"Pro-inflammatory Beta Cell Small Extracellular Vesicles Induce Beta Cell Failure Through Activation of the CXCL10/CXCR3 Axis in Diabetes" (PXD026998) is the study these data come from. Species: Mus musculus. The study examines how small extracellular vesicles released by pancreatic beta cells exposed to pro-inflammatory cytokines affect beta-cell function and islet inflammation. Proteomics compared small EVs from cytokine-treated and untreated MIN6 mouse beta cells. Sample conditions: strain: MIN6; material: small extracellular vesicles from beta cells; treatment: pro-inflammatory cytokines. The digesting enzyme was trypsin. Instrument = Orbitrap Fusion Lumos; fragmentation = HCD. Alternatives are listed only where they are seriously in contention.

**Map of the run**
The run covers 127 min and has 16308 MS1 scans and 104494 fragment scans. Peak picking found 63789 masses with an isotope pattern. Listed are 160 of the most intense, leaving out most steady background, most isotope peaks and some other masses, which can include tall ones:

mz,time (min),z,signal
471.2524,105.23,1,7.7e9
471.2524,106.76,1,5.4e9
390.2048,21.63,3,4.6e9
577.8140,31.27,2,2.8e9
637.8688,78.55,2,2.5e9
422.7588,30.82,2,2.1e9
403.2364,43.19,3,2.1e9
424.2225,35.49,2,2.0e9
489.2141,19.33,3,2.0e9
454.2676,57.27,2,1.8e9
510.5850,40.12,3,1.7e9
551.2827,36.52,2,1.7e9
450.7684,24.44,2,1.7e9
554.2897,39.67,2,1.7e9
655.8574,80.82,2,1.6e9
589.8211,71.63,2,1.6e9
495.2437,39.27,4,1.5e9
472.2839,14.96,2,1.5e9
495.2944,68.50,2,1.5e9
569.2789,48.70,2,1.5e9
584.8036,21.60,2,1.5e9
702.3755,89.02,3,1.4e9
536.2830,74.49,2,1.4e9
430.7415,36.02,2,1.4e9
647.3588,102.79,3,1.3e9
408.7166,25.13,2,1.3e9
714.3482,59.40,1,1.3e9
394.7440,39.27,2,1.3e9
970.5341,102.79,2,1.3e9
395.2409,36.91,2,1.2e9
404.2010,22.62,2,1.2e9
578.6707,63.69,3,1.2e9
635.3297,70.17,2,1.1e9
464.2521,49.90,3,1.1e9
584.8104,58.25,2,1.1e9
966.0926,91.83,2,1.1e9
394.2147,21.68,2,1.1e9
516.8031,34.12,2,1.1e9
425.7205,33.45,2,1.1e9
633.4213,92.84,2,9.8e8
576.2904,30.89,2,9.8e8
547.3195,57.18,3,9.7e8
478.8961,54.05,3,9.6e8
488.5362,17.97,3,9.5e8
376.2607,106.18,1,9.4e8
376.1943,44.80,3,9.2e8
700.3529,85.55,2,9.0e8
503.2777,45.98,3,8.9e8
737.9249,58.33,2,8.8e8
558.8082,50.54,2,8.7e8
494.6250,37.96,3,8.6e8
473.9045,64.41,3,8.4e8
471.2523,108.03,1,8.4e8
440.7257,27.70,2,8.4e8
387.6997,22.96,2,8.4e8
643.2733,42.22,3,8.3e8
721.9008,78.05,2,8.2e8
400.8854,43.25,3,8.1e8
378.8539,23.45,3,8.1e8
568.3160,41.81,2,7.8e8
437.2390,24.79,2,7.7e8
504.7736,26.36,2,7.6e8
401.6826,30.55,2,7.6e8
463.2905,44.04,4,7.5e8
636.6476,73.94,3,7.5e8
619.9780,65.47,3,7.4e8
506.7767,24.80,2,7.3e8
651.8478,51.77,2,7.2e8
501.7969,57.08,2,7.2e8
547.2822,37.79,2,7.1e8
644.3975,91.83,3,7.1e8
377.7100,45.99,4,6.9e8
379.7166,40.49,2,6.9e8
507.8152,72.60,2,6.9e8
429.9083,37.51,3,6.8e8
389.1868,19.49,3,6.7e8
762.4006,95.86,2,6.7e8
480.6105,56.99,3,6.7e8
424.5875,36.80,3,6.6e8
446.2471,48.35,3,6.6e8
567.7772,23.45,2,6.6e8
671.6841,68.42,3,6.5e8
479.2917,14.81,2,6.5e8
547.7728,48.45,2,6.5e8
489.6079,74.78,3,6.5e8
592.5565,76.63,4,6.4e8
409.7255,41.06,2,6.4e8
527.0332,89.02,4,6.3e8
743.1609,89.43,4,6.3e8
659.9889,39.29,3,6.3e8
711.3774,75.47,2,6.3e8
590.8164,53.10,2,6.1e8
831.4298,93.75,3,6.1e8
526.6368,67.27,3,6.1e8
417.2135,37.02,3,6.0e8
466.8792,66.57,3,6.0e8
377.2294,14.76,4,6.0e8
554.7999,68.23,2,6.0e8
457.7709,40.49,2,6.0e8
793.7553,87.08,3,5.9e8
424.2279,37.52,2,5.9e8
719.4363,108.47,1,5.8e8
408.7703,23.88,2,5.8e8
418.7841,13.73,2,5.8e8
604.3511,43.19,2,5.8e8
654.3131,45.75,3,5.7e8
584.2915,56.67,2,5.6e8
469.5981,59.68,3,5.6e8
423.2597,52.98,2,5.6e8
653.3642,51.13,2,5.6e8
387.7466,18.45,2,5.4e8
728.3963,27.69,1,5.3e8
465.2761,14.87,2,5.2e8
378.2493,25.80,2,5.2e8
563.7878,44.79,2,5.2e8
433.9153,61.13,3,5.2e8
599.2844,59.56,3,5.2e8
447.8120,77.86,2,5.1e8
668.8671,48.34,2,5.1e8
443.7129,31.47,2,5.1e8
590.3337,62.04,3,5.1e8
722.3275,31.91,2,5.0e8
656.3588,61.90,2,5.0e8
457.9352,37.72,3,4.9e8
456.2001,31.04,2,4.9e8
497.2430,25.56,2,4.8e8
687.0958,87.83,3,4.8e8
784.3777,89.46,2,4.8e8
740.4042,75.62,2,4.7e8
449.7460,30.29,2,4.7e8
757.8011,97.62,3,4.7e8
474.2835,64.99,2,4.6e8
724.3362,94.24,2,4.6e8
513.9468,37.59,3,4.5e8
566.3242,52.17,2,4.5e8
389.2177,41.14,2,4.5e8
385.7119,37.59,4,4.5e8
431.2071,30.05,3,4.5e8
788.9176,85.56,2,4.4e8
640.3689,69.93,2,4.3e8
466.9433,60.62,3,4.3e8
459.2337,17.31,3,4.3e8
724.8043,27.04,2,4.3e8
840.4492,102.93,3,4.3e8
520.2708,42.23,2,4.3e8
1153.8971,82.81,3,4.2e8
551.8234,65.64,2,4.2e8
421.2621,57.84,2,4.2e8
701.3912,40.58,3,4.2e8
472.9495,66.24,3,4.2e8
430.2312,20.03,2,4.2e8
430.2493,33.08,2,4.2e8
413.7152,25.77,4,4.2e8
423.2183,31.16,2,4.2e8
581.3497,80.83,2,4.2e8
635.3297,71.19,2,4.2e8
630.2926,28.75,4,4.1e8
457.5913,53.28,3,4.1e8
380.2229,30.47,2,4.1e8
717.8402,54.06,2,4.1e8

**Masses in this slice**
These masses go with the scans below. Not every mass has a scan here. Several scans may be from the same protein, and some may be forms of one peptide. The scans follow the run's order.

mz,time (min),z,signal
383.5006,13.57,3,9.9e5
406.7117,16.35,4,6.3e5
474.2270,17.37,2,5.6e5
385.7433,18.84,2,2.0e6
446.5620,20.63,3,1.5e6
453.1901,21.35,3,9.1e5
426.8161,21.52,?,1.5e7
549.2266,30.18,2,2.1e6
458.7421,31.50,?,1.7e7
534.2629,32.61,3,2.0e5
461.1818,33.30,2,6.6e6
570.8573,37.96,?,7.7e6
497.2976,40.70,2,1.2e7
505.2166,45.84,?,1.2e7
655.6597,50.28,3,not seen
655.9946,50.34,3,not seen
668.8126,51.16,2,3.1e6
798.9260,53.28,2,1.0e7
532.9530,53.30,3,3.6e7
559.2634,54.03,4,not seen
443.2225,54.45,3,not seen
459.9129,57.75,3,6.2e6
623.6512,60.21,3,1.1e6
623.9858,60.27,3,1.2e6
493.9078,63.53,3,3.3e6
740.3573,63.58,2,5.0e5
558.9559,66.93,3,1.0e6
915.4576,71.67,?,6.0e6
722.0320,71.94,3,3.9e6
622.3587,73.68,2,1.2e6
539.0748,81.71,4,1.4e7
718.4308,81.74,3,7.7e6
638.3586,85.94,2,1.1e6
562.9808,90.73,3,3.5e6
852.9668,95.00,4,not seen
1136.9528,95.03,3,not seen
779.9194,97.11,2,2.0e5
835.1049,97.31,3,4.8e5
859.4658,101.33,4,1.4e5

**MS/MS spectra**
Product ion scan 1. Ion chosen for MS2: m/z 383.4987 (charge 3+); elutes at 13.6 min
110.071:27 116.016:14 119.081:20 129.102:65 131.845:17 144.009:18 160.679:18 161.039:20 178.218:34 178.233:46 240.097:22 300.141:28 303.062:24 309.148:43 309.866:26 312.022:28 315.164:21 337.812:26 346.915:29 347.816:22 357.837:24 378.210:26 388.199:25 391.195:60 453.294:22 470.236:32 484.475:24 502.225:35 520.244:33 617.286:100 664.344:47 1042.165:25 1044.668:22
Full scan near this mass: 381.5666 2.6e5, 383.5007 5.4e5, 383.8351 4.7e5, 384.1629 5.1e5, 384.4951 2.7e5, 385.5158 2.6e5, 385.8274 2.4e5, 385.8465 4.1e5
Proposed sequence: no peptide assigned

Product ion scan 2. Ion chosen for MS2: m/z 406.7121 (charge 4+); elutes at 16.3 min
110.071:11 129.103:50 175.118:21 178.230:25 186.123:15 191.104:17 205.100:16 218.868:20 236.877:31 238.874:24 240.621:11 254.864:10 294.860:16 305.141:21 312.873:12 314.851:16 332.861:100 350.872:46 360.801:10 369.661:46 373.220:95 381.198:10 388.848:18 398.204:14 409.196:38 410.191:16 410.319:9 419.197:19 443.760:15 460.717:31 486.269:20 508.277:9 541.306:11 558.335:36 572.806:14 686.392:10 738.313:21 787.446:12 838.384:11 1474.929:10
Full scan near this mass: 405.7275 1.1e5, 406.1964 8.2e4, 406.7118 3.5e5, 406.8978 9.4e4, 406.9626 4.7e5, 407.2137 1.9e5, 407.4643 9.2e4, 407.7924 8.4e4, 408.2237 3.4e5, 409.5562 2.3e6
Proposed sequence: RDHAEEVTQGKPTR (confidence 99%)
From: Mediator of DNA damage checkpoint protein 1 (Mdc1, Q5PSV9)
Peak annotations: y3 at 373.22 | b6^2+ at 369.66 | b3 at 409.20 | y5 at 558.34 | b8-H2O^2+ at 460.72 | b5^2+ at 305.14 | b6 at 738.31 | y1 at 175.12 | b7^2+ at 419.20 | b3^2+ at 205.10 | b7-H2O^2+ at 410.19 | internal GK at 186.12 | y8^2+ at 443.76 | y10^2+ at 572.81 | y7 at 787.45 | immonium H at 110.07 | b4^2+ at 240.62 | y5-NH3 at 541.31 | y6 at 686.39 | a3 at 381.20 | y9^2+ at 508.28

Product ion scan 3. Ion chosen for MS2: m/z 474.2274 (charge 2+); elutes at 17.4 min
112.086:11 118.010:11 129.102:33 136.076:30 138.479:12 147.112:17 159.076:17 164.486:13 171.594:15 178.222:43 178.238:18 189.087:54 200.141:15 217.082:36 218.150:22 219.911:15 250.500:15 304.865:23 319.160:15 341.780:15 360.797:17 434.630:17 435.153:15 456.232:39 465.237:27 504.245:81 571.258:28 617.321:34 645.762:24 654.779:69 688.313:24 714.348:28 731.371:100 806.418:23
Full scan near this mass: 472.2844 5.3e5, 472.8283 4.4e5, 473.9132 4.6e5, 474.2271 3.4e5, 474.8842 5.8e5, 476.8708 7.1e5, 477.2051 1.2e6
Proposed sequence: SENLGQGDK (confidence 99%)
From: Replication protein A 70 kDa DNA-binding subunit (Rpa1, Q8VEE4)
Peak annotations: y7 at 731.37 | y5 at 504.25 | a2 at 189.09 | b2 at 217.08 | y6 at 617.32 | y1-H2O at 129.10 | y7-NH3 at 714.35 | y1 at 147.11 | y3 at 319.16

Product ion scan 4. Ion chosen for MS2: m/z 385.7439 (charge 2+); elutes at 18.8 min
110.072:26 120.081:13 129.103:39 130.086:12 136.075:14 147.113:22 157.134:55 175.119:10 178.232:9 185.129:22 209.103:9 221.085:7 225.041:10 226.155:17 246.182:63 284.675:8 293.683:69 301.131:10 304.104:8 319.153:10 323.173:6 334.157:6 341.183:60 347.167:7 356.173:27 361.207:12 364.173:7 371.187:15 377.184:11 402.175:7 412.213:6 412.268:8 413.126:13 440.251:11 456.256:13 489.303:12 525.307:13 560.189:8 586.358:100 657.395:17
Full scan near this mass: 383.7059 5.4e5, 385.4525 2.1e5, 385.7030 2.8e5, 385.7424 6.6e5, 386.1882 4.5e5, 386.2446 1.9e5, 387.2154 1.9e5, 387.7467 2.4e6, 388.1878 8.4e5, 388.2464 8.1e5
Proposed sequence: LAPKDVK (confidence 99%)
From: Alpha-centractin (Actr1a, P61164) (or a close relative)
Peak annotations: y5 at 586.36 | y5^2+ at 293.68 | y2 at 246.18 | internal PKD at 341.18 | a2 at 157.13 | y1-H2O at 129.10 | b2 at 185.13 | y1 at 147.11 | internal PK at 226.16 | y6 at 657.40 | b5 at 525.31 | y1-NH3 at 130.09 | y4 at 489.30 | y3 at 361.21 | internal PKDV at 440.25 | y5-H2O^2+ at 284.68

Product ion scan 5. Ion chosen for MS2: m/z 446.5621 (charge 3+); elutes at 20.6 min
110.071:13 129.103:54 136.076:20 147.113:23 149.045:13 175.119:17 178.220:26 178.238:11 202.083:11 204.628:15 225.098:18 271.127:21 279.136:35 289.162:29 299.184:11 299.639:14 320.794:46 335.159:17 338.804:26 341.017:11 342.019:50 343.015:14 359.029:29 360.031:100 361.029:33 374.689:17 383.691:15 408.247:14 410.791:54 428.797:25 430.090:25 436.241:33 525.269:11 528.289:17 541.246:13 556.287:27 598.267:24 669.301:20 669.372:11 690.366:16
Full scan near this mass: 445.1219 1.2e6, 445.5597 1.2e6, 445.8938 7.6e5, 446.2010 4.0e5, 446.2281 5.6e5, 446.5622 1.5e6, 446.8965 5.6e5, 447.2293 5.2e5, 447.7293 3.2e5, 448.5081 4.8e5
Proposed sequence: GDRAGVLAGHDNR (confidence 99%)
From: Guanine nucleotide-binding protein G(I)/G(S)/G(T) subunit beta-2 (Gnb2, P62880)
Peak annotations: y2 at 289.16 | b6 at 556.29 | y5 at 598.27 | y4^2+ at 271.13 | y6 at 669.30 | a6 at 528.29 | y1 at 175.12 | y6^2+ at 335.16 | y5^2+ at 299.64 | y4 at 541.25 | immonium H at 110.07 | b11^2+ at 525.27 | b7 at 669.37

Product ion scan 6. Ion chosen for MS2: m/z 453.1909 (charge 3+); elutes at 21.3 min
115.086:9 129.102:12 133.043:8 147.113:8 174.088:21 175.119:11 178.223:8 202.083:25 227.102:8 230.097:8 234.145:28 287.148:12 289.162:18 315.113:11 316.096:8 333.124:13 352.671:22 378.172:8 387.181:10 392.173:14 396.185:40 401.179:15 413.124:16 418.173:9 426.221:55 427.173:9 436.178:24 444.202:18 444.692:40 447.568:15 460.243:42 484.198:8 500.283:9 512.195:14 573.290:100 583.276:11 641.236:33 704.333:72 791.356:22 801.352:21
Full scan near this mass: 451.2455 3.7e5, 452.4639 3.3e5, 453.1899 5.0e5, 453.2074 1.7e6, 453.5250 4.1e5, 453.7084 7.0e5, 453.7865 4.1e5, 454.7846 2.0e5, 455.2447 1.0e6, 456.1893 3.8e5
Proposed sequence: DC(cam)HVEPC(cam)PESK (confidence 99%)
From: ERO1-like protein beta (Ero1b, Q8R2E9)
Peak annotations: y4 at 460.24 | b5 at 641.24 | y2 at 234.15 | b3 at 413.12 | b4 at 512.20 | y1-H2O at 129.10 | a4 at 484.20 | y1 at 147.11 | immonium C(cam) at 133.04
Probably mixed in: NSMFHNR (2+, m/z 453.21): y1 at 175.12 | b2 at 202.08 | y2 at 289.16 | b3 at 333.12 | y3 at 426.22 | y4 at 573.29 | y5 at 704.33

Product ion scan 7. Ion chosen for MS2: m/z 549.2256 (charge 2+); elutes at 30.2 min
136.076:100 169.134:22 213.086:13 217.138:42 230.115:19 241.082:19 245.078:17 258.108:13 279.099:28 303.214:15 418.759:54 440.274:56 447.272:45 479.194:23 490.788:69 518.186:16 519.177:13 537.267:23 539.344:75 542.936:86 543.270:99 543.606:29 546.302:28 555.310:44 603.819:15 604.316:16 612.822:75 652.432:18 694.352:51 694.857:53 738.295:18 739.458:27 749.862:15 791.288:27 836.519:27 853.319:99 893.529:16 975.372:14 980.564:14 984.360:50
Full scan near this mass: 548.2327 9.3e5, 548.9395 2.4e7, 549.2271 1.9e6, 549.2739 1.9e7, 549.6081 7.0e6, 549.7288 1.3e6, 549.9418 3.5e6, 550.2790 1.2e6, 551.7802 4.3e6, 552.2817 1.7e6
Proposed sequence: IMDC(cam)VGC(cam)DK (confidence 99%)
From: ERO1-like protein beta (Ero1b, Q8R2E9)
Peak annotations: y7 at 853.32 | y8 at 984.36 | a2 at 217.14 | y4 at 479.19 | y6 at 738.30
Probably mixed in: QEYDESGPSIVHRK (3+, m/z 548.94): b2 at 258.11 | y2 at 303.21 | y3 at 440.27 | y4 at 539.34 | y6 at 739.46 | y8 at 893.53 | y9 at 980.56

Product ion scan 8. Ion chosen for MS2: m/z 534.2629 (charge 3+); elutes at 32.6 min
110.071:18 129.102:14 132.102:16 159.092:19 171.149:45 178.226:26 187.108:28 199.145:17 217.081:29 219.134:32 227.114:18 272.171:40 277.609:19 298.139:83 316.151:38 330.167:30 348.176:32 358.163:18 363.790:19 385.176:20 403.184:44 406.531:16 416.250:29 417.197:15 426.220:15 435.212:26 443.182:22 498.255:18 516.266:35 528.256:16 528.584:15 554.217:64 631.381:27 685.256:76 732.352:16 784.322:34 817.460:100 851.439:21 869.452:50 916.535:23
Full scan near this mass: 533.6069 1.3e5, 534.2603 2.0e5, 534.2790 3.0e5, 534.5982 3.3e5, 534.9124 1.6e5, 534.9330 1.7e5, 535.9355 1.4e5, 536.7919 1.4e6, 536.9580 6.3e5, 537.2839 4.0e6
Proposed sequence: HC(cam)QQMVWSKPTAK (confidence 99%)
From: Prosaposin (Psap, Q61207)
Peak annotations: y7 at 817.46 | b5 at 685.26 | b4 at 554.22 | b6 at 784.32 | y4 at 416.25 | y6 at 631.38 | y8 at 916.54 | b4^2+ at 277.61 | immonium W at 159.09 | immonium H at 110.07 | parent-H2O^3+ at 528.26 | y12^2+ at 732.35 | parent-NH3^3+ at 528.58 | internal MVW at 417.20 | y1-H2O at 129.10

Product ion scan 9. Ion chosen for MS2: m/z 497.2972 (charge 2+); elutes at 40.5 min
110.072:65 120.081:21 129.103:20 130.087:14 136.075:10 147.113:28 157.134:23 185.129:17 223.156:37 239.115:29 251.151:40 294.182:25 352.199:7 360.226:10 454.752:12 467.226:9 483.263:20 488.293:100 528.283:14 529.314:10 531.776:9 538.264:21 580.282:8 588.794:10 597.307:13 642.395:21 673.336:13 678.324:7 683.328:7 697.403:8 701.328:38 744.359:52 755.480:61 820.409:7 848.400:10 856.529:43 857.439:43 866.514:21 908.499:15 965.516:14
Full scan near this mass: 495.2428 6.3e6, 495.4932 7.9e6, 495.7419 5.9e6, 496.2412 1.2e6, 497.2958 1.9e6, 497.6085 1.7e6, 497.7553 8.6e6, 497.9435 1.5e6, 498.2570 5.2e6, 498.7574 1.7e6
Proposed sequence: HTLLASPVR (confidence 98%)
Peak annotations: parent-H2O^2+ at 488.29 | immonium H at 110.07 | y7 at 755.48 | y8 at 856.53 | b2 at 239.12 | y6 at 642.40 | y5 at 529.31 | b3 at 352.20

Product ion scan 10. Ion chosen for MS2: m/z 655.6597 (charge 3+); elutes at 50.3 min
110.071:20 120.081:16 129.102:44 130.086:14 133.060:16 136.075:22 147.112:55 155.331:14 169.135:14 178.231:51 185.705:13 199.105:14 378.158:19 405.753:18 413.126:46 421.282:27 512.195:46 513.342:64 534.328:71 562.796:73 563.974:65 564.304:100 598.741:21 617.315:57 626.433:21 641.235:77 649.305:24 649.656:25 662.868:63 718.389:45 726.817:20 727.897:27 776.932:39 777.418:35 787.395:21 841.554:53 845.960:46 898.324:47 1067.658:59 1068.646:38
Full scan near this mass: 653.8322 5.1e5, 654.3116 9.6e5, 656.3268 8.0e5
Against scan 6, the neutral mass is about 607.41 Da heavier. The peaks in common include that scan's b3, b4, b5 and y1. Moved by the same mass: scan 6's y2 to 841.55 (y8 here), y4 to 1067.66 (y10 here).
Proposed sequence: DC(cam)HVEPC(cam)PESKIPVGIK (confidence 99%)
From: ERO1-like protein beta (Ero1b, Q8R2E9)
Peak annotations: y15^3+ 13C at 564.30 | b5 at 641.24 | y10^2+ at 534.33 | y15^3+ at 563.97 | y5 at 513.34 | y12^2+ at 662.87 | y10 at 1067.66 | y16^3+ at 617.32 | y1 at 147.11 | y8 at 841.55 | b7 at 898.32 | b4 at 512.20 | b3 at 413.13 | y13-H2O^2+ at 718.39 | y1-H2O at 129.10 | y14^2+ at 776.93 | y8^2+ at 421.28 | parent-H2O^3+ at 649.66 | y6 at 626.43 | b12^2+ at 726.82 | immonium H at 110.07 | y1-NH3 at 130.09

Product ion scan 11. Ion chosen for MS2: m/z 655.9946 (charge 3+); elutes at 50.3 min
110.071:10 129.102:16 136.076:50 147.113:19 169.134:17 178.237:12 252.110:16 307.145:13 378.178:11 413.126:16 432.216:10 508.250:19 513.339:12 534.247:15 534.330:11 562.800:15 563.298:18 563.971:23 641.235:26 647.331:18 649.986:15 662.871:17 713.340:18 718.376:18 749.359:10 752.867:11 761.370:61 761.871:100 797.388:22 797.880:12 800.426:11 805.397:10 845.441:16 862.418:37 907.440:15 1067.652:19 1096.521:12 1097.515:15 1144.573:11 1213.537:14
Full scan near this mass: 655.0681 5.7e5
Proposed sequence: DC(cam)HVEPC(cam)PESKIPVGIK via the M+1 peak (confidence 90%)
From: ERO1-like protein beta (Ero1b, Q8R2E9)
Peak annotations: b5 at 641.24 | y15^3+ at 563.97 | y10 at 1067.65 | y1 at 147.11 | y13-H2O^2+ at 718.38 | y12^2+ at 662.87 | y15^2+ at 845.44 | y1-H2O at 129.10 | b3 at 413.13 | parent-NH3^3+ at 649.99 | y5 at 513.34 | y10^2+ at 534.33 | immonium H at 110.07

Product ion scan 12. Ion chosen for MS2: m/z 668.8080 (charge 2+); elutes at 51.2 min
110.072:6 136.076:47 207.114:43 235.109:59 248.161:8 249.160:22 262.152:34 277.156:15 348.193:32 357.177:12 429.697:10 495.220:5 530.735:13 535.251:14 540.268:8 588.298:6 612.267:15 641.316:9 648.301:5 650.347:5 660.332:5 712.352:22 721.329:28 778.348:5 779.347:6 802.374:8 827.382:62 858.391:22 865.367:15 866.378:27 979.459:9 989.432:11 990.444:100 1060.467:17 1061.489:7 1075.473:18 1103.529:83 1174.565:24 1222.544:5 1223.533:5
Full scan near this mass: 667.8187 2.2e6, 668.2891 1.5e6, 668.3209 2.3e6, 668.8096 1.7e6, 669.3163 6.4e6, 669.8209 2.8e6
Proposed sequence: IYAMHWGTDSR (confidence 99%)
From: Guanine nucleotide-binding protein G(I)/G(S)/G(T) subunit beta-2 (Gnb2, P62880) (or a close relative)
Peak annotations: immonium Y at 136.08 | y2 at 262.15 | b3 at 348.19 | y6 at 721.33 | a2 at 249.16 | y7 at 858.39 | b9 at 1075.47 | y9 at 1060.47 | b2 at 277.16 | y10^2+ at 612.27 | y5 at 535.25 | y9^2+ at 530.74 | y8 at 989.43 | y7^2+ at 429.70 | b6 at 802.37 | immonium H at 110.07 | y10 at 1223.53 | y8^2+ at 495.22
Probably mixed in: YALYDATYETK (2+, m/z 669.32): b2 at 235.11 | y2 at 248.16 | y4 at 540.27 | y5 at 641.32 | y6 at 712.35 | y7 at 827.38 | y8 at 990.44 | y9 at 1103.53 | y10 at 1174.57

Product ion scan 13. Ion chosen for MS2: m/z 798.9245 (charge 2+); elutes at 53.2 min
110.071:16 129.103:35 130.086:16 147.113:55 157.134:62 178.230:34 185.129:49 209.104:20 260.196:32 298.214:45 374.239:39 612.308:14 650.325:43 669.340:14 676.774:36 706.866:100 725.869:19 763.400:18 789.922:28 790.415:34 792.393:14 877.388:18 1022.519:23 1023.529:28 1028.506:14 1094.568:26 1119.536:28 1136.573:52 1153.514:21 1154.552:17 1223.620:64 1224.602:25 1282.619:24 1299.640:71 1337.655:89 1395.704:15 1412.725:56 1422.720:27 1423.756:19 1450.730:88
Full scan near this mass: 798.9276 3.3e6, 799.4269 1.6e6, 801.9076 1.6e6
Proposed sequence: AILYNYREAENLK (confidence 99%)
Peak annotations: y11^2+ at 706.87 | b11 at 1337.66 | b12 at 1450.73 | y10 at 1299.64 | b10 at 1223.62 | a2 at 157.13 | y11 at 1412.73 | y1 at 147.11 | y9 at 1136.57 | b2 at 185.13 | b3 at 298.21 | y10^2+ at 650.33 | y3 at 374.24 | y1-H2O at 129.10 | parent-NH3^2+ at 790.42 | y2 at 260.20 | y9-NH3 at 1119.54 | b8 at 1023.53 | parent-H2O^2+ at 789.92 | b9 at 1094.57 | y10-NH3 at 1282.62 | y8 at 1022.52 | b12^2+ at 725.87 | y12^2+ at 763.40 | y1-NH3 at 130.09 | y11-NH3 at 1395.70 | b10^2+ at 612.31 | b11^2+ at 669.34

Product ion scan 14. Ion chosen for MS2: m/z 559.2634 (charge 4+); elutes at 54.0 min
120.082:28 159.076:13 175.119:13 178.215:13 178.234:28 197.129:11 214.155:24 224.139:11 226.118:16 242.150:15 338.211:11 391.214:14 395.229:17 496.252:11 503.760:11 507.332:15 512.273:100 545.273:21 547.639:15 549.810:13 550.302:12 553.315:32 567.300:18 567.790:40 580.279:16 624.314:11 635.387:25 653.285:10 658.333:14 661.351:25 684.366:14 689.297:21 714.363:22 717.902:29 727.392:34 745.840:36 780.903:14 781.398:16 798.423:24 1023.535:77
Proposed sequence: unknown

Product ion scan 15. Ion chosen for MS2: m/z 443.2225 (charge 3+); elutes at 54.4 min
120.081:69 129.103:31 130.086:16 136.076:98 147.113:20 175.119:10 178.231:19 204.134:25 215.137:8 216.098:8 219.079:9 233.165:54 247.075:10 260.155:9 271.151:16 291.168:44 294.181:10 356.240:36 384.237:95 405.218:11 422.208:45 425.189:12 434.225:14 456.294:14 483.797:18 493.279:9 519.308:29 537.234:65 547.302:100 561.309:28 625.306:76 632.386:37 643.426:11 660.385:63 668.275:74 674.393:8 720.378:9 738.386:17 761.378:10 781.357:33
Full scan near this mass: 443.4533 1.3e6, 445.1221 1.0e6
Proposed sequence: RNIYLMDMSGK (confidence 99%)
From: Replication protein A 70 kDa DNA-binding subunit (Rpa1, Q8VEE4)
Peak annotations: b4 at 547.30 | immonium Y at 136.08 | b3 at 384.24 | y6 at 668.28 | y5 at 537.23 | b5 at 660.39 | y4 at 422.21 | y3 at 291.17 | a5 at 632.39 | a3 at 356.24 | y7 at 781.36 | y1-H2O at 129.10 | a4 at 519.31 | y2 at 204.13 | y1 at 147.11 | y1-NH3 at 130.09 | b2 at 271.15 | internal MD at 247.08 | internal MS at 219.08

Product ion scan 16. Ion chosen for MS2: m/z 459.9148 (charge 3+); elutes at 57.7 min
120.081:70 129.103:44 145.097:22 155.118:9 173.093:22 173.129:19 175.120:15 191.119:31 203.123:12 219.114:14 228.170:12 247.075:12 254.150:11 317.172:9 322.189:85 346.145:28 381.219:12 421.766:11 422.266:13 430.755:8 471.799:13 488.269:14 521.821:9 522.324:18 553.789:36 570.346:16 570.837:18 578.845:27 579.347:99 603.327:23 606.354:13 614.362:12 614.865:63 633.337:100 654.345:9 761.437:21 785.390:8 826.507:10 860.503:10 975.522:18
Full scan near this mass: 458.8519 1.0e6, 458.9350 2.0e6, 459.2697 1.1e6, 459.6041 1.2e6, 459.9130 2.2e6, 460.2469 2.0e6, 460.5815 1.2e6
Proposed sequence: ATVMDVKPVDFR (confidence 99%)
From: Replication protein A 70 kDa DNA-binding subunit (Rpa1, Q8VEE4)
Peak annotations: y5 at 633.34 | y2 at 322.19 | immonium F at 120.08 | y9^2+ at 553.79 | internal VMD at 346.15 | y10^2+ at 603.33 | a2 at 145.10 | b2 at 173.09 | y6 at 761.44 | y8 at 975.52 | y1 at 175.12 | y8^2+ at 488.27 | y3^2+ at 219.11 | y6^2+ at 381.22 | internal MD at 247.08 | internal VK at 228.17 | b3-H2O at 254.15 | y7 at 860.50 | y5^2+ at 317.17 | y7^2+ at 430.76

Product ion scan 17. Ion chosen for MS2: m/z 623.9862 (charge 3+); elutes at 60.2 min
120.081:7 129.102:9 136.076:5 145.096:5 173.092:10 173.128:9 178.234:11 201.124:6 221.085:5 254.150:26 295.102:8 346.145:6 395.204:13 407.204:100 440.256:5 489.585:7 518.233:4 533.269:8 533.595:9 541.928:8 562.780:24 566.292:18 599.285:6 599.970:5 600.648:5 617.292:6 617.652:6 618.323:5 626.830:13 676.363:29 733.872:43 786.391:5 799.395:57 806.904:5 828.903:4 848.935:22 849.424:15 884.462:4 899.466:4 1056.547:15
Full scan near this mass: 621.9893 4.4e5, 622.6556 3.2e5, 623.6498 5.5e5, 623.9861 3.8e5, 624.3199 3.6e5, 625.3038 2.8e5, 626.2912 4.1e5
Proposed sequence: ATVMDVKPVDFRDYGR via the M+1 peak (confidence 99%)
From: Replication protein A 70 kDa DNA-binding subunit (Rpa1, Q8VEE4)
Peak annotations: y6^2+ at 407.20 | y13^2+ at 799.40 | y12^2+ at 733.87 | y11^2+ at 676.36 | b3-H2O at 254.15 | y9^2+ at 562.78 | y14^2+ at 848.94 | y14^3+ at 566.29 | b10 at 1056.55 | y3 at 395.20 | y10^2+ at 626.83 | b2 at 173.09 | internal TV-CO at 173.13 | y13^3+ at 533.27 | immonium F at 120.08 | b6-H2O at 599.29 | internal TV at 201.12 | internal VMD at 346.15 | b6 at 617.29 | parent-H2O^3+ at 617.65 | y15^3+ at 599.97 | immonium Y at 136.08 | y10-NH3^2+ at 618.32 | a2 at 145.10 | y15^2+ at 899.47 | b5 at 518.23

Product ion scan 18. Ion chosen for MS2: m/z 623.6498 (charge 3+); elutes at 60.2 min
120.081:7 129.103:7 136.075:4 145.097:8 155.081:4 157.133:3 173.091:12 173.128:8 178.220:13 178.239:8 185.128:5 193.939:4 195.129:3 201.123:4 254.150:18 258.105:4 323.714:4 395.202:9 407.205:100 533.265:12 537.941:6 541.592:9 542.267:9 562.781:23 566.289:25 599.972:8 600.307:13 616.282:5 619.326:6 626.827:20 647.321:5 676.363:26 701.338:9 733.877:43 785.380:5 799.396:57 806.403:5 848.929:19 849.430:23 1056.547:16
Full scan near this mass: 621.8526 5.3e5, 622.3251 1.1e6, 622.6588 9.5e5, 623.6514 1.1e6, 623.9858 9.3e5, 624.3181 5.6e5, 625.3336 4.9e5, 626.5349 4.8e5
Relative to scan 16, the neutral mass is about 491.21 Da heavier. The peaks in common include that scan's b2. Moved by the same mass, divided by the ion's charge: scan 16's y5^2+ to 562.78 (y9^2+ here), y6^2+ to 626.83 (y10^2+ here), y7^2+ to 676.36 (y11^2+ here), y8^2+ to 733.88 (y12^2+ here), y9^2+ to 799.40 (y13^2+ here).
Proposed sequence: ATVMDVKPVDFRDYGR (confidence 99%)
From: Replication protein A 70 kDa DNA-binding subunit (Rpa1, Q8VEE4)
Peak annotations: y6^2+ at 407.21 | y13^2+ at 799.40 | y12^2+ at 733.88 | y11^2+ at 676.36 | y14^3+ at 566.29 | y9^2+ at 562.78 | y14^2+ 13C at 849.43 | y10^2+ at 626.83 | y14^2+ at 848.93 | b3-H2O at 254.15 | b10 at 1056.55 | y15^3+ 13C at 600.31 | b2 at 173.09 | y13^3+ at 533.27 | y3 at 395.20 | a2 at 145.10 | y15^3+ at 599.97 | internal TV-CO at 173.13 | immonium F at 120.08 | b2-H2O at 155.08 | internal TV at 201.12 | immonium Y at 136.08

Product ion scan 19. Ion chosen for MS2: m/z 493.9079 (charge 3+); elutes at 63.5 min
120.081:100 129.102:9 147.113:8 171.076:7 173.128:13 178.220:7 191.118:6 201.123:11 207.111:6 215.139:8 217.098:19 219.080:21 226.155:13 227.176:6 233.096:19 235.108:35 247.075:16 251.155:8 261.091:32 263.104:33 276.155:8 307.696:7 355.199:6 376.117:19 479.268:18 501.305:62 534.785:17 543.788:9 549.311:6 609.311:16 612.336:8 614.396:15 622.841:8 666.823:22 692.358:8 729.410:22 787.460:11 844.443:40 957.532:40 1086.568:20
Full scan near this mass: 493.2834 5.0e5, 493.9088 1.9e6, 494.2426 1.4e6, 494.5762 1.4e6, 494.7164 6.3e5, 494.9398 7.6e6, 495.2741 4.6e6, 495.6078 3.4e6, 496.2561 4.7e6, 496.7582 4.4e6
Proposed sequence: FDMELDDLPKEK (confidence 99%)
From: Mitogen-activated protein kinase 1 (Mapk1, P63085)
Peak annotations: immonium F at 120.08 | y4 at 501.31 | y7 at 844.44 | y8 at 957.53 | a2 at 235.11 | b2 at 263.10 | internal ME at 261.09 | y6 at 729.41 | y11^2+ at 666.82 | internal DM-CO at 219.08 | y9 at 1086.57 | internal DME at 376.12 | internal ME-CO at 233.10 | y8^2+ at 479.27 | y9-H2O^2+ at 534.79 | y10^2+ at 609.31 | internal DM at 247.08 | y5 at 614.40 | internal PK at 226.16 | y9^2+ at 543.79 | y1-H2O at 129.10 | y1 at 147.11 | y2 at 276.16 | y4^2+ at 251.16 | y5^2+ at 307.70 | internal PKE at 355.20

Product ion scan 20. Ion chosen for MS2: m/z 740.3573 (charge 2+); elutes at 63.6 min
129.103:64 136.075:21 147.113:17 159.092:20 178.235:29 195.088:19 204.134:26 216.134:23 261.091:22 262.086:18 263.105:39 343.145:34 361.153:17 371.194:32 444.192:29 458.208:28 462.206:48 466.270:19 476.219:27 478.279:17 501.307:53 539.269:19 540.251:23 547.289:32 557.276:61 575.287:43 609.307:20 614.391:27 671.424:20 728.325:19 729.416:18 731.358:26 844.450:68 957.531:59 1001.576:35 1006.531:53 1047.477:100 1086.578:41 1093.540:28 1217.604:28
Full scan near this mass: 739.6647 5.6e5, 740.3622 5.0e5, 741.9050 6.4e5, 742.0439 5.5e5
Same neutral mass as scan 19, at another charge and at about the same time. Shared peaks include scan 19's y1, y4, y5, y6, y7, y8, y9 and y10^2+.
Proposed sequence: FDMELDDLPKEK (confidence 99%)
From: Mitogen-activated protein kinase 1 (Mapk1, P63085)
Peak annotations: y7 at 844.45 | y1-H2O at 129.10 | y8 at 957.53 | y4 at 501.31 | y9 at 1086.58 | b2 at 263.11 | y10 at 1217.60 | y5 at 614.39 | parent-H2O^2+ at 731.36 | y10^2+ at 609.31 | y6 at 729.42 | y1 at 147.11

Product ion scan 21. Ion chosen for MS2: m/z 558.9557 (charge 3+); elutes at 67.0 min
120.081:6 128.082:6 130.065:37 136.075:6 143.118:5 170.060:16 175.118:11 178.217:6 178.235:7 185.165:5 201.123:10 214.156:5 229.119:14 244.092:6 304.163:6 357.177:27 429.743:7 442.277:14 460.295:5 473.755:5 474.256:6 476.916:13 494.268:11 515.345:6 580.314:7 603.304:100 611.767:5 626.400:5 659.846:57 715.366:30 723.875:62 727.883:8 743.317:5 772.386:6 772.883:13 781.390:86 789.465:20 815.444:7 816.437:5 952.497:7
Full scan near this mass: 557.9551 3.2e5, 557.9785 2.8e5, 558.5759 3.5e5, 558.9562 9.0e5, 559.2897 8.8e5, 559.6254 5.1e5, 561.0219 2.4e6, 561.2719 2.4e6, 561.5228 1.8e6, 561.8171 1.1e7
Proposed sequence: IDQISMEEVDRLAR (confidence 99%)
From: Developmentally-regulated GTP-binding protein 2 (Drg2, Q9QXB9)
Peak annotations: y10^2+ at 603.30 | y13^2+ at 781.39 | y12^2+ at 723.88 | y11^2+ at 659.85 | b12^2+ at 715.37 | b3 at 357.18 | b2 at 229.12 | y13-NH3^2+ at 772.88 | y1 at 175.12 | y8^2+ at 494.27 | a2 at 201.12 | y7^2+ at 429.74 | y4 at 515.35 | y13-H2O^2+ at 772.39 | internal DQ at 244.09

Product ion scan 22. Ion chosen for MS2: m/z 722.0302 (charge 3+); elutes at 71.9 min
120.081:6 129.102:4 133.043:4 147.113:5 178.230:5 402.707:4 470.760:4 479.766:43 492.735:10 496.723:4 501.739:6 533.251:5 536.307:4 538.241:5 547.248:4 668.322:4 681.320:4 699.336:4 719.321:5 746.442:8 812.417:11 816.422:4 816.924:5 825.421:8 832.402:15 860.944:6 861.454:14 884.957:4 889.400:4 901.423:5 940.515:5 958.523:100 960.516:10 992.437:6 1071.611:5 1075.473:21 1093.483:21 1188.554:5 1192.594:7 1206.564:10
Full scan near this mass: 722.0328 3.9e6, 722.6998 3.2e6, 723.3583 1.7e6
Proposed sequence: FTFHADIC(cam)TLPDTEKQIK (confidence 99%)
Peak annotations: y8 at 958.52 | y8^2+ at 479.77 | b9 at 1093.48 | b9-H2O at 1075.47 | b7 at 832.40 | b10 at 1206.56 | y6 at 746.44 | b8 at 992.44 | immonium F at 120.08 | y8-H2O at 940.52 | b9-H2O^2+ at 538.24 | b10-H2O at 1188.55 | b6 at 719.32 | b4 at 533.25 | y9 at 1071.61 | y14^2+ 13C at 816.92 | y1 at 147.11 | internal PDTEKQ at 699.34 | b9^2+ at 547.25 | immonium C(cam) at 133.04 | y8-H2O^2+ at 470.76 | y15^2+ at 884.96 | y9^2+ at 536.31 | y14^2+ at 816.42 | b8^2+ at 496.72 | y1-H2O at 129.10

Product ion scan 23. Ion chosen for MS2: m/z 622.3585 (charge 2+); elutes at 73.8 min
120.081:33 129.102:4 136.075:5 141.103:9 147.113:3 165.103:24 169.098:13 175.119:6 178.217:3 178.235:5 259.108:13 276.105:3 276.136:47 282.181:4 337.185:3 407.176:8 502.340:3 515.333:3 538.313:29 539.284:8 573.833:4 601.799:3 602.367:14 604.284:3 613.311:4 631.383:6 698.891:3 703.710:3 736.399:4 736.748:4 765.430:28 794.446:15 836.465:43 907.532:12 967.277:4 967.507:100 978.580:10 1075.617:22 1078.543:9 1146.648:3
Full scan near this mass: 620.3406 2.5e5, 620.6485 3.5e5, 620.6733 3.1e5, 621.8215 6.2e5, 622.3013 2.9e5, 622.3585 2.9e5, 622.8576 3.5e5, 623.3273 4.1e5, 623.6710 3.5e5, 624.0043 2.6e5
Proposed sequence: PAPAIYETLIR (confidence 99%)
From: 2'-5'-oligoadenylate synthase-like protein 2 (Oasl2, Q9Z2F2)
Peak annotations: y9^2+ at 538.31 | y9 at 1075.62 | y6 at 794.45 | b2 at 169.10 | y7 at 907.53 | y8 at 978.58 | a2 at 141.10 | y1 at 175.12 | y5 at 631.38 | immonium Y at 136.08 | internal PAI at 282.18 | y10^2+ at 573.83 | y4 at 502.34 | y10 at 1146.65 | b4 at 337.19

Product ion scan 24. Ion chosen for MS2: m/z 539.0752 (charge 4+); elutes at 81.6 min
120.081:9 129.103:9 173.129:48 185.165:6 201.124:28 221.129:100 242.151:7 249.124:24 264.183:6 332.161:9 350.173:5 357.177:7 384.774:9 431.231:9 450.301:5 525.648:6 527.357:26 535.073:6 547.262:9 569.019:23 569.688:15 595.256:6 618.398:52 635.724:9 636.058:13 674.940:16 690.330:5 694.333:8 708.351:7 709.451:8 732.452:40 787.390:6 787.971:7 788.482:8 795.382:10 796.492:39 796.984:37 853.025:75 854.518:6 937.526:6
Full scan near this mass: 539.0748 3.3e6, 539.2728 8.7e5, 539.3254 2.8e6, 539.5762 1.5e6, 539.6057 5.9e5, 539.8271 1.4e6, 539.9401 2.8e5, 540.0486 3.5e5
Proposed sequence: TFTVLQDIPVRDLKPAIVK (confidence 99%)
Peak annotations: a2 at 221.13 | y15^2+ at 853.03 | y11^2+ at 618.40 | internal TV-CO at 173.13 | y13^2+ at 732.45 | internal TV at 201.12 | y5 at 527.36 | b2 at 249.12 | y15^3+ at 569.02 | y12^2+ at 674.94 | y17^3+ 13C at 636.06 | immonium F at 120.08 | y1-H2O at 129.10 | y17^3+ at 635.72 | b3-H2O at 332.16 | y7^2+ at 384.77 | b4-H2O at 431.23 | y14-NH3^2+ at 787.97 | internal LQ at 242.15 | internal LQD at 357.18 | y5^2+ at 264.18 | b3 at 350.17 | y12^3+ at 450.30

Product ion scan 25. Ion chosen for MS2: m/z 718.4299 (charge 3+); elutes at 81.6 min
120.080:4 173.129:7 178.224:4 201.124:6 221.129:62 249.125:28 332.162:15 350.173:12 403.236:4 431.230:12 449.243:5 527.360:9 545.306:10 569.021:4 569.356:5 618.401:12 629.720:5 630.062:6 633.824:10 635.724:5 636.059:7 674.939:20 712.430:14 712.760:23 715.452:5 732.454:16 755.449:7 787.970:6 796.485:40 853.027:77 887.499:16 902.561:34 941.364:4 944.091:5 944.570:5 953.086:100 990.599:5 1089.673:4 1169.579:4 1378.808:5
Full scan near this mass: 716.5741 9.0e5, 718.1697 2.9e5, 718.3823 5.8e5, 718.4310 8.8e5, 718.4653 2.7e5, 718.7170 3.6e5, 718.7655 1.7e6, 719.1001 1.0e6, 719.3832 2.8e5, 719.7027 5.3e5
Same neutral mass as scan 24, in a different charge state and at about the same time. Recurring here: scan 24's b2, b3, y5, y11^2+, y12^2+, y13^2+, y15^2+ and y17^3+.
Proposed sequence: TFTVLQDIPVRDLKPAIVK (confidence 90%)
Peak annotations: y17^2+ at 953.09 | y15^2+ at 853.03 | a2 at 221.13 | y14^2+ at 796.49 | y16^2+ at 902.56 | b2 at 249.13 | parent-NH3^3+ at 712.76 | y12^2+ at 674.94 | y13^2+ at 732.45 | b3-H2O at 332.16 | parent-H2O^3+ at 712.43 | b3 at 350.17 | y11^2+ at 618.40 | b4-H2O at 431.23 | y5 at 527.36 | y17^3+ 13C at 636.06 | internal TV-CO at 173.13 | y14-NH3^2+ at 787.97 | internal TV at 201.12 | y17^3+ at 635.72 | y17-NH3^2+ at 944.57 | b4 at 449.24 | immonium F at 120.08

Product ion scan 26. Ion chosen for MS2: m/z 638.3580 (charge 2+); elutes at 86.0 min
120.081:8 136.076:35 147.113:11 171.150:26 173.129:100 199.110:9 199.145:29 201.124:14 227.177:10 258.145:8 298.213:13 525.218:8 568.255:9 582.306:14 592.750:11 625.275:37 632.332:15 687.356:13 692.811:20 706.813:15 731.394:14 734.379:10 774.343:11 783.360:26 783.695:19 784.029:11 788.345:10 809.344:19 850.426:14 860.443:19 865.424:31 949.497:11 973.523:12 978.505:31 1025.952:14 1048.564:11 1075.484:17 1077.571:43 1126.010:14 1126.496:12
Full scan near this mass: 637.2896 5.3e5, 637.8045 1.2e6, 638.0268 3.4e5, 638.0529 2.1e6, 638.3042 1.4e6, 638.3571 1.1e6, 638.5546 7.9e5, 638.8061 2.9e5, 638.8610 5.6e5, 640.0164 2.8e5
Proposed sequence: VVVLMDLEVMK (confidence 99%)
From: Replication protein A 70 kDa DNA-binding subunit (Rpa1, Q8VEE4)
Peak annotations: y9 at 1077.57 | y8 at 978.51 | y7 at 865.42 | b2 at 199.15 | a2 at 171.15 | b3 at 298.21 | y1 at 147.11 | y6 at 734.38

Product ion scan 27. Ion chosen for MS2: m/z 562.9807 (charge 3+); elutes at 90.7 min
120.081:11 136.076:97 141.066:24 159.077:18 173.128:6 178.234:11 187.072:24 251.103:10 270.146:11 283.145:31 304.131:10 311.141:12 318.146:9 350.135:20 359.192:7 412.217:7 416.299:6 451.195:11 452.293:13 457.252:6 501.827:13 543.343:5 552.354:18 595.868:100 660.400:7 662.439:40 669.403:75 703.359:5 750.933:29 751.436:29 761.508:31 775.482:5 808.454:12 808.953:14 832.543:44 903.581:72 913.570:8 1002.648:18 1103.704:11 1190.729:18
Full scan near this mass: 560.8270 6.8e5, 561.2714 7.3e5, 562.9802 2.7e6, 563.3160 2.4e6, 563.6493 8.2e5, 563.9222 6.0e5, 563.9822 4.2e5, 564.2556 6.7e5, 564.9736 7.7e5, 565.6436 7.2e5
Proposed sequence: ADYFSTVAAVVFLRK (confidence 99%)
From: Replication protein A 70 kDa DNA-binding subunit (Rpa1, Q8VEE4)
Peak annotations: y11^2+ at 595.87 | immonium Y at 136.08 | y12^2+ at 669.40 | y8 at 903.58 | y7 at 832.54 | y5 at 662.44 | internal YF-CO at 283.15 | y6 at 761.51 | y13^2+ 13C at 751.44 | y13^2+ at 750.93 | b2 at 187.07 | b3 at 350.14 | y11 at 1190.73 | a2 at 159.08 | y9 at 1002.65 | y10^2+ at 552.35 | y14^2+ 13C at 808.95 | y8^2+ at 452.29 | y9^2+ at 501.83 | internal YF at 311.14 | y14^2+ at 808.45 | y10 at 1103.70 | immonium F at 120.08 | internal STVA at 359.19 | y12-H2O^2+ at 660.40 | y3 at 416.30 | y10-H2O^2+ at 543.34

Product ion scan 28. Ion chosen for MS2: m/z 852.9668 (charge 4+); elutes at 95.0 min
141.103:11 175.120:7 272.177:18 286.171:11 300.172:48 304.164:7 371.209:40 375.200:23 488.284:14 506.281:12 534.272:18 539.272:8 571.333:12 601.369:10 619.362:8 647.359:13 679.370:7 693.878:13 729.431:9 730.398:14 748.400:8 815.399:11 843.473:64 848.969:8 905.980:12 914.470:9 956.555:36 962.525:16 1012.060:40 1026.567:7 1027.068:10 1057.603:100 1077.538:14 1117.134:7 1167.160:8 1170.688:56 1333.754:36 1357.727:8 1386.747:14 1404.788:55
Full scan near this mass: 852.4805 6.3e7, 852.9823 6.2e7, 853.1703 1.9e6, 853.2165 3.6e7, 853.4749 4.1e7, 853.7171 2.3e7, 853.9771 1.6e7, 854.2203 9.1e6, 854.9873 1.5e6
Proposed sequence: FRIVLLDESFHPLNELVPLVYVEDPKGNR (confidence 90%)
Peak annotations: b17^2+ at 1012.06 | b16^2+ at 962.53 | y12 at 1386.75 | y19^3+ at 730.40 | y9 at 1077.54 | y12^2+ at 693.88 | b15^2+ at 905.98 | y5 at 571.33 | y5^2+ at 286.17 | y7 at 815.40 | y18^2+ 13C at 1027.07 | y8 at 914.47 | b11 at 1357.73 | y9^2+ at 539.27 | b11^2+ at 679.37 | b19^2+ at 1117.13 | y1 at 175.12 | y18^2+ at 1026.57
Probably mixed in: LWAYLTINQLLAER (2+, m/z 852.48): b2 at 300.17 | y2 at 304.16 | b3 at 371.21 | y3 at 375.20 | y4 at 488.28 | b4 at 534.27 | y5 at 601.37 | b5 at 647.36 | y6 at 729.43 | y7 at 843.47 | y8 at 956.56 | y9 at 1057.60 | y10 at 1170.69 | y11 at 1333.75 | y12 at 1404.79

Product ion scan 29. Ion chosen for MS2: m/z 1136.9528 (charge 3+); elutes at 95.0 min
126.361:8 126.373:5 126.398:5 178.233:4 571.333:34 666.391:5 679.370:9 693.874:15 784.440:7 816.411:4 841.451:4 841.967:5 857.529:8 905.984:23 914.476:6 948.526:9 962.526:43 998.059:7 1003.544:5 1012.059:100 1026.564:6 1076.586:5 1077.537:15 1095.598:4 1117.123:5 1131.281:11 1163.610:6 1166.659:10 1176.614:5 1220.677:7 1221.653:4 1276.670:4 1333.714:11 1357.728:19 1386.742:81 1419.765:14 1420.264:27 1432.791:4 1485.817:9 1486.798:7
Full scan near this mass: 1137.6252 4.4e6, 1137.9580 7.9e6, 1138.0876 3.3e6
The same neutral mass as scan 28, at another charge and at about the same time. The peaks in common include that scan's b17^2+, b19^2+, y5, y8, y9, y12, y12^2+ and y18^2+.
Proposed sequence: FRIVLLDESFHPLNELVPLVYVEDPKGNR (confidence 90%)
Peak annotations: b17^2+ at 1012.06 | y12 at 1386.74 | b16^2+ at 962.53 | y5 at 571.33 | b24^2+ 13C at 1420.26 | b15^2+ at 905.98 | b11 at 1357.73 | y9 at 1077.54 | y12^2+ at 693.87 | b24^2+ at 1419.77 | parent-NH3^3+ at 1131.28 | b20^2+ at 1166.66 | y13 at 1485.82 | b11^2+ at 679.37 | b7 at 857.53 | b10 at 1220.68 | b13^2+ at 784.44 | y18^2+ at 1026.56 | y8 at 914.48 | b19^2+ at 1117.12 | y10 at 1176.61 | b17-NH3^2+ at 1003.54 | y22^2+ at 1276.67 | b14^2+ at 841.45

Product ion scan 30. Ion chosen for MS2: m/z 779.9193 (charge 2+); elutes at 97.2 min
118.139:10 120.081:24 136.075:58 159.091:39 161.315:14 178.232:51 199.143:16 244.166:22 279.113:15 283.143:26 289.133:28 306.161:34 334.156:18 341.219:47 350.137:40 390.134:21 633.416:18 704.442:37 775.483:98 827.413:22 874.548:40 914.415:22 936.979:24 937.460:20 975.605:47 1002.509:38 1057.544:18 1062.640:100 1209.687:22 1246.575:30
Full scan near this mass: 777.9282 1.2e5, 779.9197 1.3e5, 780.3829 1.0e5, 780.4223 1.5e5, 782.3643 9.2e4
Against scan 27, the neutral mass is about 128.10 Da lighter. Recurring here: that scan's b3. Shifted by that mass: that scan's y6 to 633.42 (y5 here), y7 to 704.44 (y6 here), y8 to 775.48 (y7 here), y9 to 874.55 (y8 here), y10 to 975.61 (y9 here).
Proposed sequence: ADYFSTVAAVVFLR (confidence 99%)
From: Replication protein A 70 kDa DNA-binding subunit (Rpa1, Q8VEE4)
Peak annotations: y10 at 1062.64 | y7 at 775.48 | immonium Y at 136.08 | y9 at 975.61 | internal VAAV at 341.22 | b3 at 350.14 | y8 at 874.55 | y6 at 704.44 | immonium F at 120.08 | y11 at 1209.69 | y5 at 633.42 | internal VV at 199.14

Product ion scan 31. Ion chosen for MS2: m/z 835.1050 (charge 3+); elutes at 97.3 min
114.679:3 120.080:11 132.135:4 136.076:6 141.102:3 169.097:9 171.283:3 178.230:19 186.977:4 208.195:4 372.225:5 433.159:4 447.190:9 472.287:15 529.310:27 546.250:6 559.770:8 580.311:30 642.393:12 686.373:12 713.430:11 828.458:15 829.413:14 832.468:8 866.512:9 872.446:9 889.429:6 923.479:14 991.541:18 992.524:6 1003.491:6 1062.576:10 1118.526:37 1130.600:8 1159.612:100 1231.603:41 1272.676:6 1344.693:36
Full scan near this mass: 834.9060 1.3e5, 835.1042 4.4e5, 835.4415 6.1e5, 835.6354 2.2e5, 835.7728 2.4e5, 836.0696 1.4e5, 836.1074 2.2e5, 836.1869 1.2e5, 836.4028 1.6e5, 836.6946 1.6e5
Proposed sequence: KTDDIIWMDILPAYDALGPISR (confidence 99%)
From: 2'-5'-oligoadenylate synthase-like protein 2 (Oasl2, Q9Z2F2)
Peak annotations: y11 at 1159.61 | b10 at 1231.60 | b9 at 1118.53 | b11 at 1344.69 | y11^2+ at 580.31 | y5 at 529.31 | y8 at 828.46 | y4 at 472.29 | y6 at 642.39 | b6 at 686.37 | y7 at 713.43 | internal PA at 169.10 | internal PAYD at 447.19 | b7 at 872.45 | b9^2+ at 559.77 | b8 at 1003.49 | immonium Y at 136.08 | internal PA-CO at 141.10

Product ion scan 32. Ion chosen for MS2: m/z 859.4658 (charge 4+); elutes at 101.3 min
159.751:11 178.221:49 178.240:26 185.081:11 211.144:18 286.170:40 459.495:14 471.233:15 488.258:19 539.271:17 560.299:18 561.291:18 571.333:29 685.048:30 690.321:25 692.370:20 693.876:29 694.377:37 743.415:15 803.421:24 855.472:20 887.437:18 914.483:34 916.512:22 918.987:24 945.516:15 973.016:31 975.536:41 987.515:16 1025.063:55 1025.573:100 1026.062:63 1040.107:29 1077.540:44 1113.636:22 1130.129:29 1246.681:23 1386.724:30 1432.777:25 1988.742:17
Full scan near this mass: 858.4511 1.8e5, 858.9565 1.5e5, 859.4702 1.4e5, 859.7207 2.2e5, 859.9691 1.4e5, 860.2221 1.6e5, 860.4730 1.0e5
Proposed sequence: no peptide assigned

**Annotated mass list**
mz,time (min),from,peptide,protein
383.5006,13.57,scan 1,unlabelled,-
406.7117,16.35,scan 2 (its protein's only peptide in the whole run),RDHAEEVTQGKPTR,Mdc1 (rests on one peptide)
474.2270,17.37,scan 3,SENLGQGDK,Rpa1
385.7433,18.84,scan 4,LAPKDVK,Actr1a (or a close relative)
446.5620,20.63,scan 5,GDRAGVLAGHDNR,Gnb2
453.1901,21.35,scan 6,DC(cam)HVEPC(cam)PESK,Ero1b
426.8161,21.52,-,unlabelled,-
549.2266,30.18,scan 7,IMDC(cam)VGC(cam)DK,Ero1b
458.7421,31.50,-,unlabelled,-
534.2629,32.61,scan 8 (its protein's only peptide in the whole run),HC(cam)QQMVWSKPTAK,Psap (rests on one peptide)
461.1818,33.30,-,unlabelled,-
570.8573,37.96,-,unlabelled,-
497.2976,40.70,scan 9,HTLLASPVR,-
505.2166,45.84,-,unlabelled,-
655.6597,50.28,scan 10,DC(cam)HVEPC(cam)PESKIPVGIK,Ero1b
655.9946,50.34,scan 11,DC(cam)HVEPC(cam)PESKIPVGIK via the M+1 peak,Ero1b
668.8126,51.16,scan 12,IYAMHWGTDSR,Gnb2 (or a close relative)
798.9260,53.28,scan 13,AILYNYREAENLK,-
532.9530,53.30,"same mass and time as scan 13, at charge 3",AILYNYREAENLK,-
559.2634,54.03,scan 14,unlabelled,-
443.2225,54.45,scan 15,RNIYLMDMSGK,Rpa1
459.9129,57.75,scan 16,ATVMDVKPVDFR,Rpa1
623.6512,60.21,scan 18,ATVMDVKPVDFRDYGR,Rpa1
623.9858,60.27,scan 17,ATVMDVKPVDFRDYGR via the M+1 peak,Rpa1
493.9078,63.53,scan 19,FDMELDDLPKEK,Mapk1
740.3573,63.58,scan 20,FDMELDDLPKEK,Mapk1
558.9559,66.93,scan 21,IDQISMEEVDRLAR,Drg2
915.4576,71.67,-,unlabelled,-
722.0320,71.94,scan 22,FTFHADIC(cam)TLPDTEKQIK,-
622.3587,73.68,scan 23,PAPAIYETLIR,Oasl2
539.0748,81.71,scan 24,TFTVLQDIPVRDLKPAIVK,-
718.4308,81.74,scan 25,TFTVLQDIPVRDLKPAIVK,-
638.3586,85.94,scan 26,VVVLMDLEVMK,Rpa1
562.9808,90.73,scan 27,ADYFSTVAAVVFLRK,Rpa1
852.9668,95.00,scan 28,FRIVLLDESFHPLNELVPLVYVEDPKGNR,-
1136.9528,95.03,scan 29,FRIVLLDESFHPLNELVPLVYVEDPKGNR,-
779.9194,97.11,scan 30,ADYFSTVAAVVFLR,Rpa1
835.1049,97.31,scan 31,KTDDIIWMDILPAYDALGPISR,Oasl2
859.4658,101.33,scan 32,unlabelled,-

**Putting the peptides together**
- Scans 3, 15, 16, 17, 18, 26, 27 and 30: 7 peptides of Replication protein A 70 kDa DNA-binding subunit (Rpa1, Q8VEE4). These scans cover residues 93-103, 353-363, 459-482 and 598-613 of its 623 residues.
- Scans 5 and 12: 2 peptides of Guanine nucleotide-binding protein G(I)/G(S)/G(T) subunit beta-2 (Gnb2, P62880). These scans cover residues 58-68 and 302-314 of its 340 residues. 1 of the peptides could also come from a close relative.
- Scans 6, 7, 10 and 11: 3 peptides of ERO1-like protein beta (Ero1b, Q8R2E9). These scans cover residues 94-110 and 387-395 of its 467 residues.
- Scans 23 and 31: 2 peptides of 2'-5'-oligoadenylate synthase-like protein 2 (Oasl2, Q9Z2F2). These scans cover residues 146-167 and 171-181 of its 508 residues.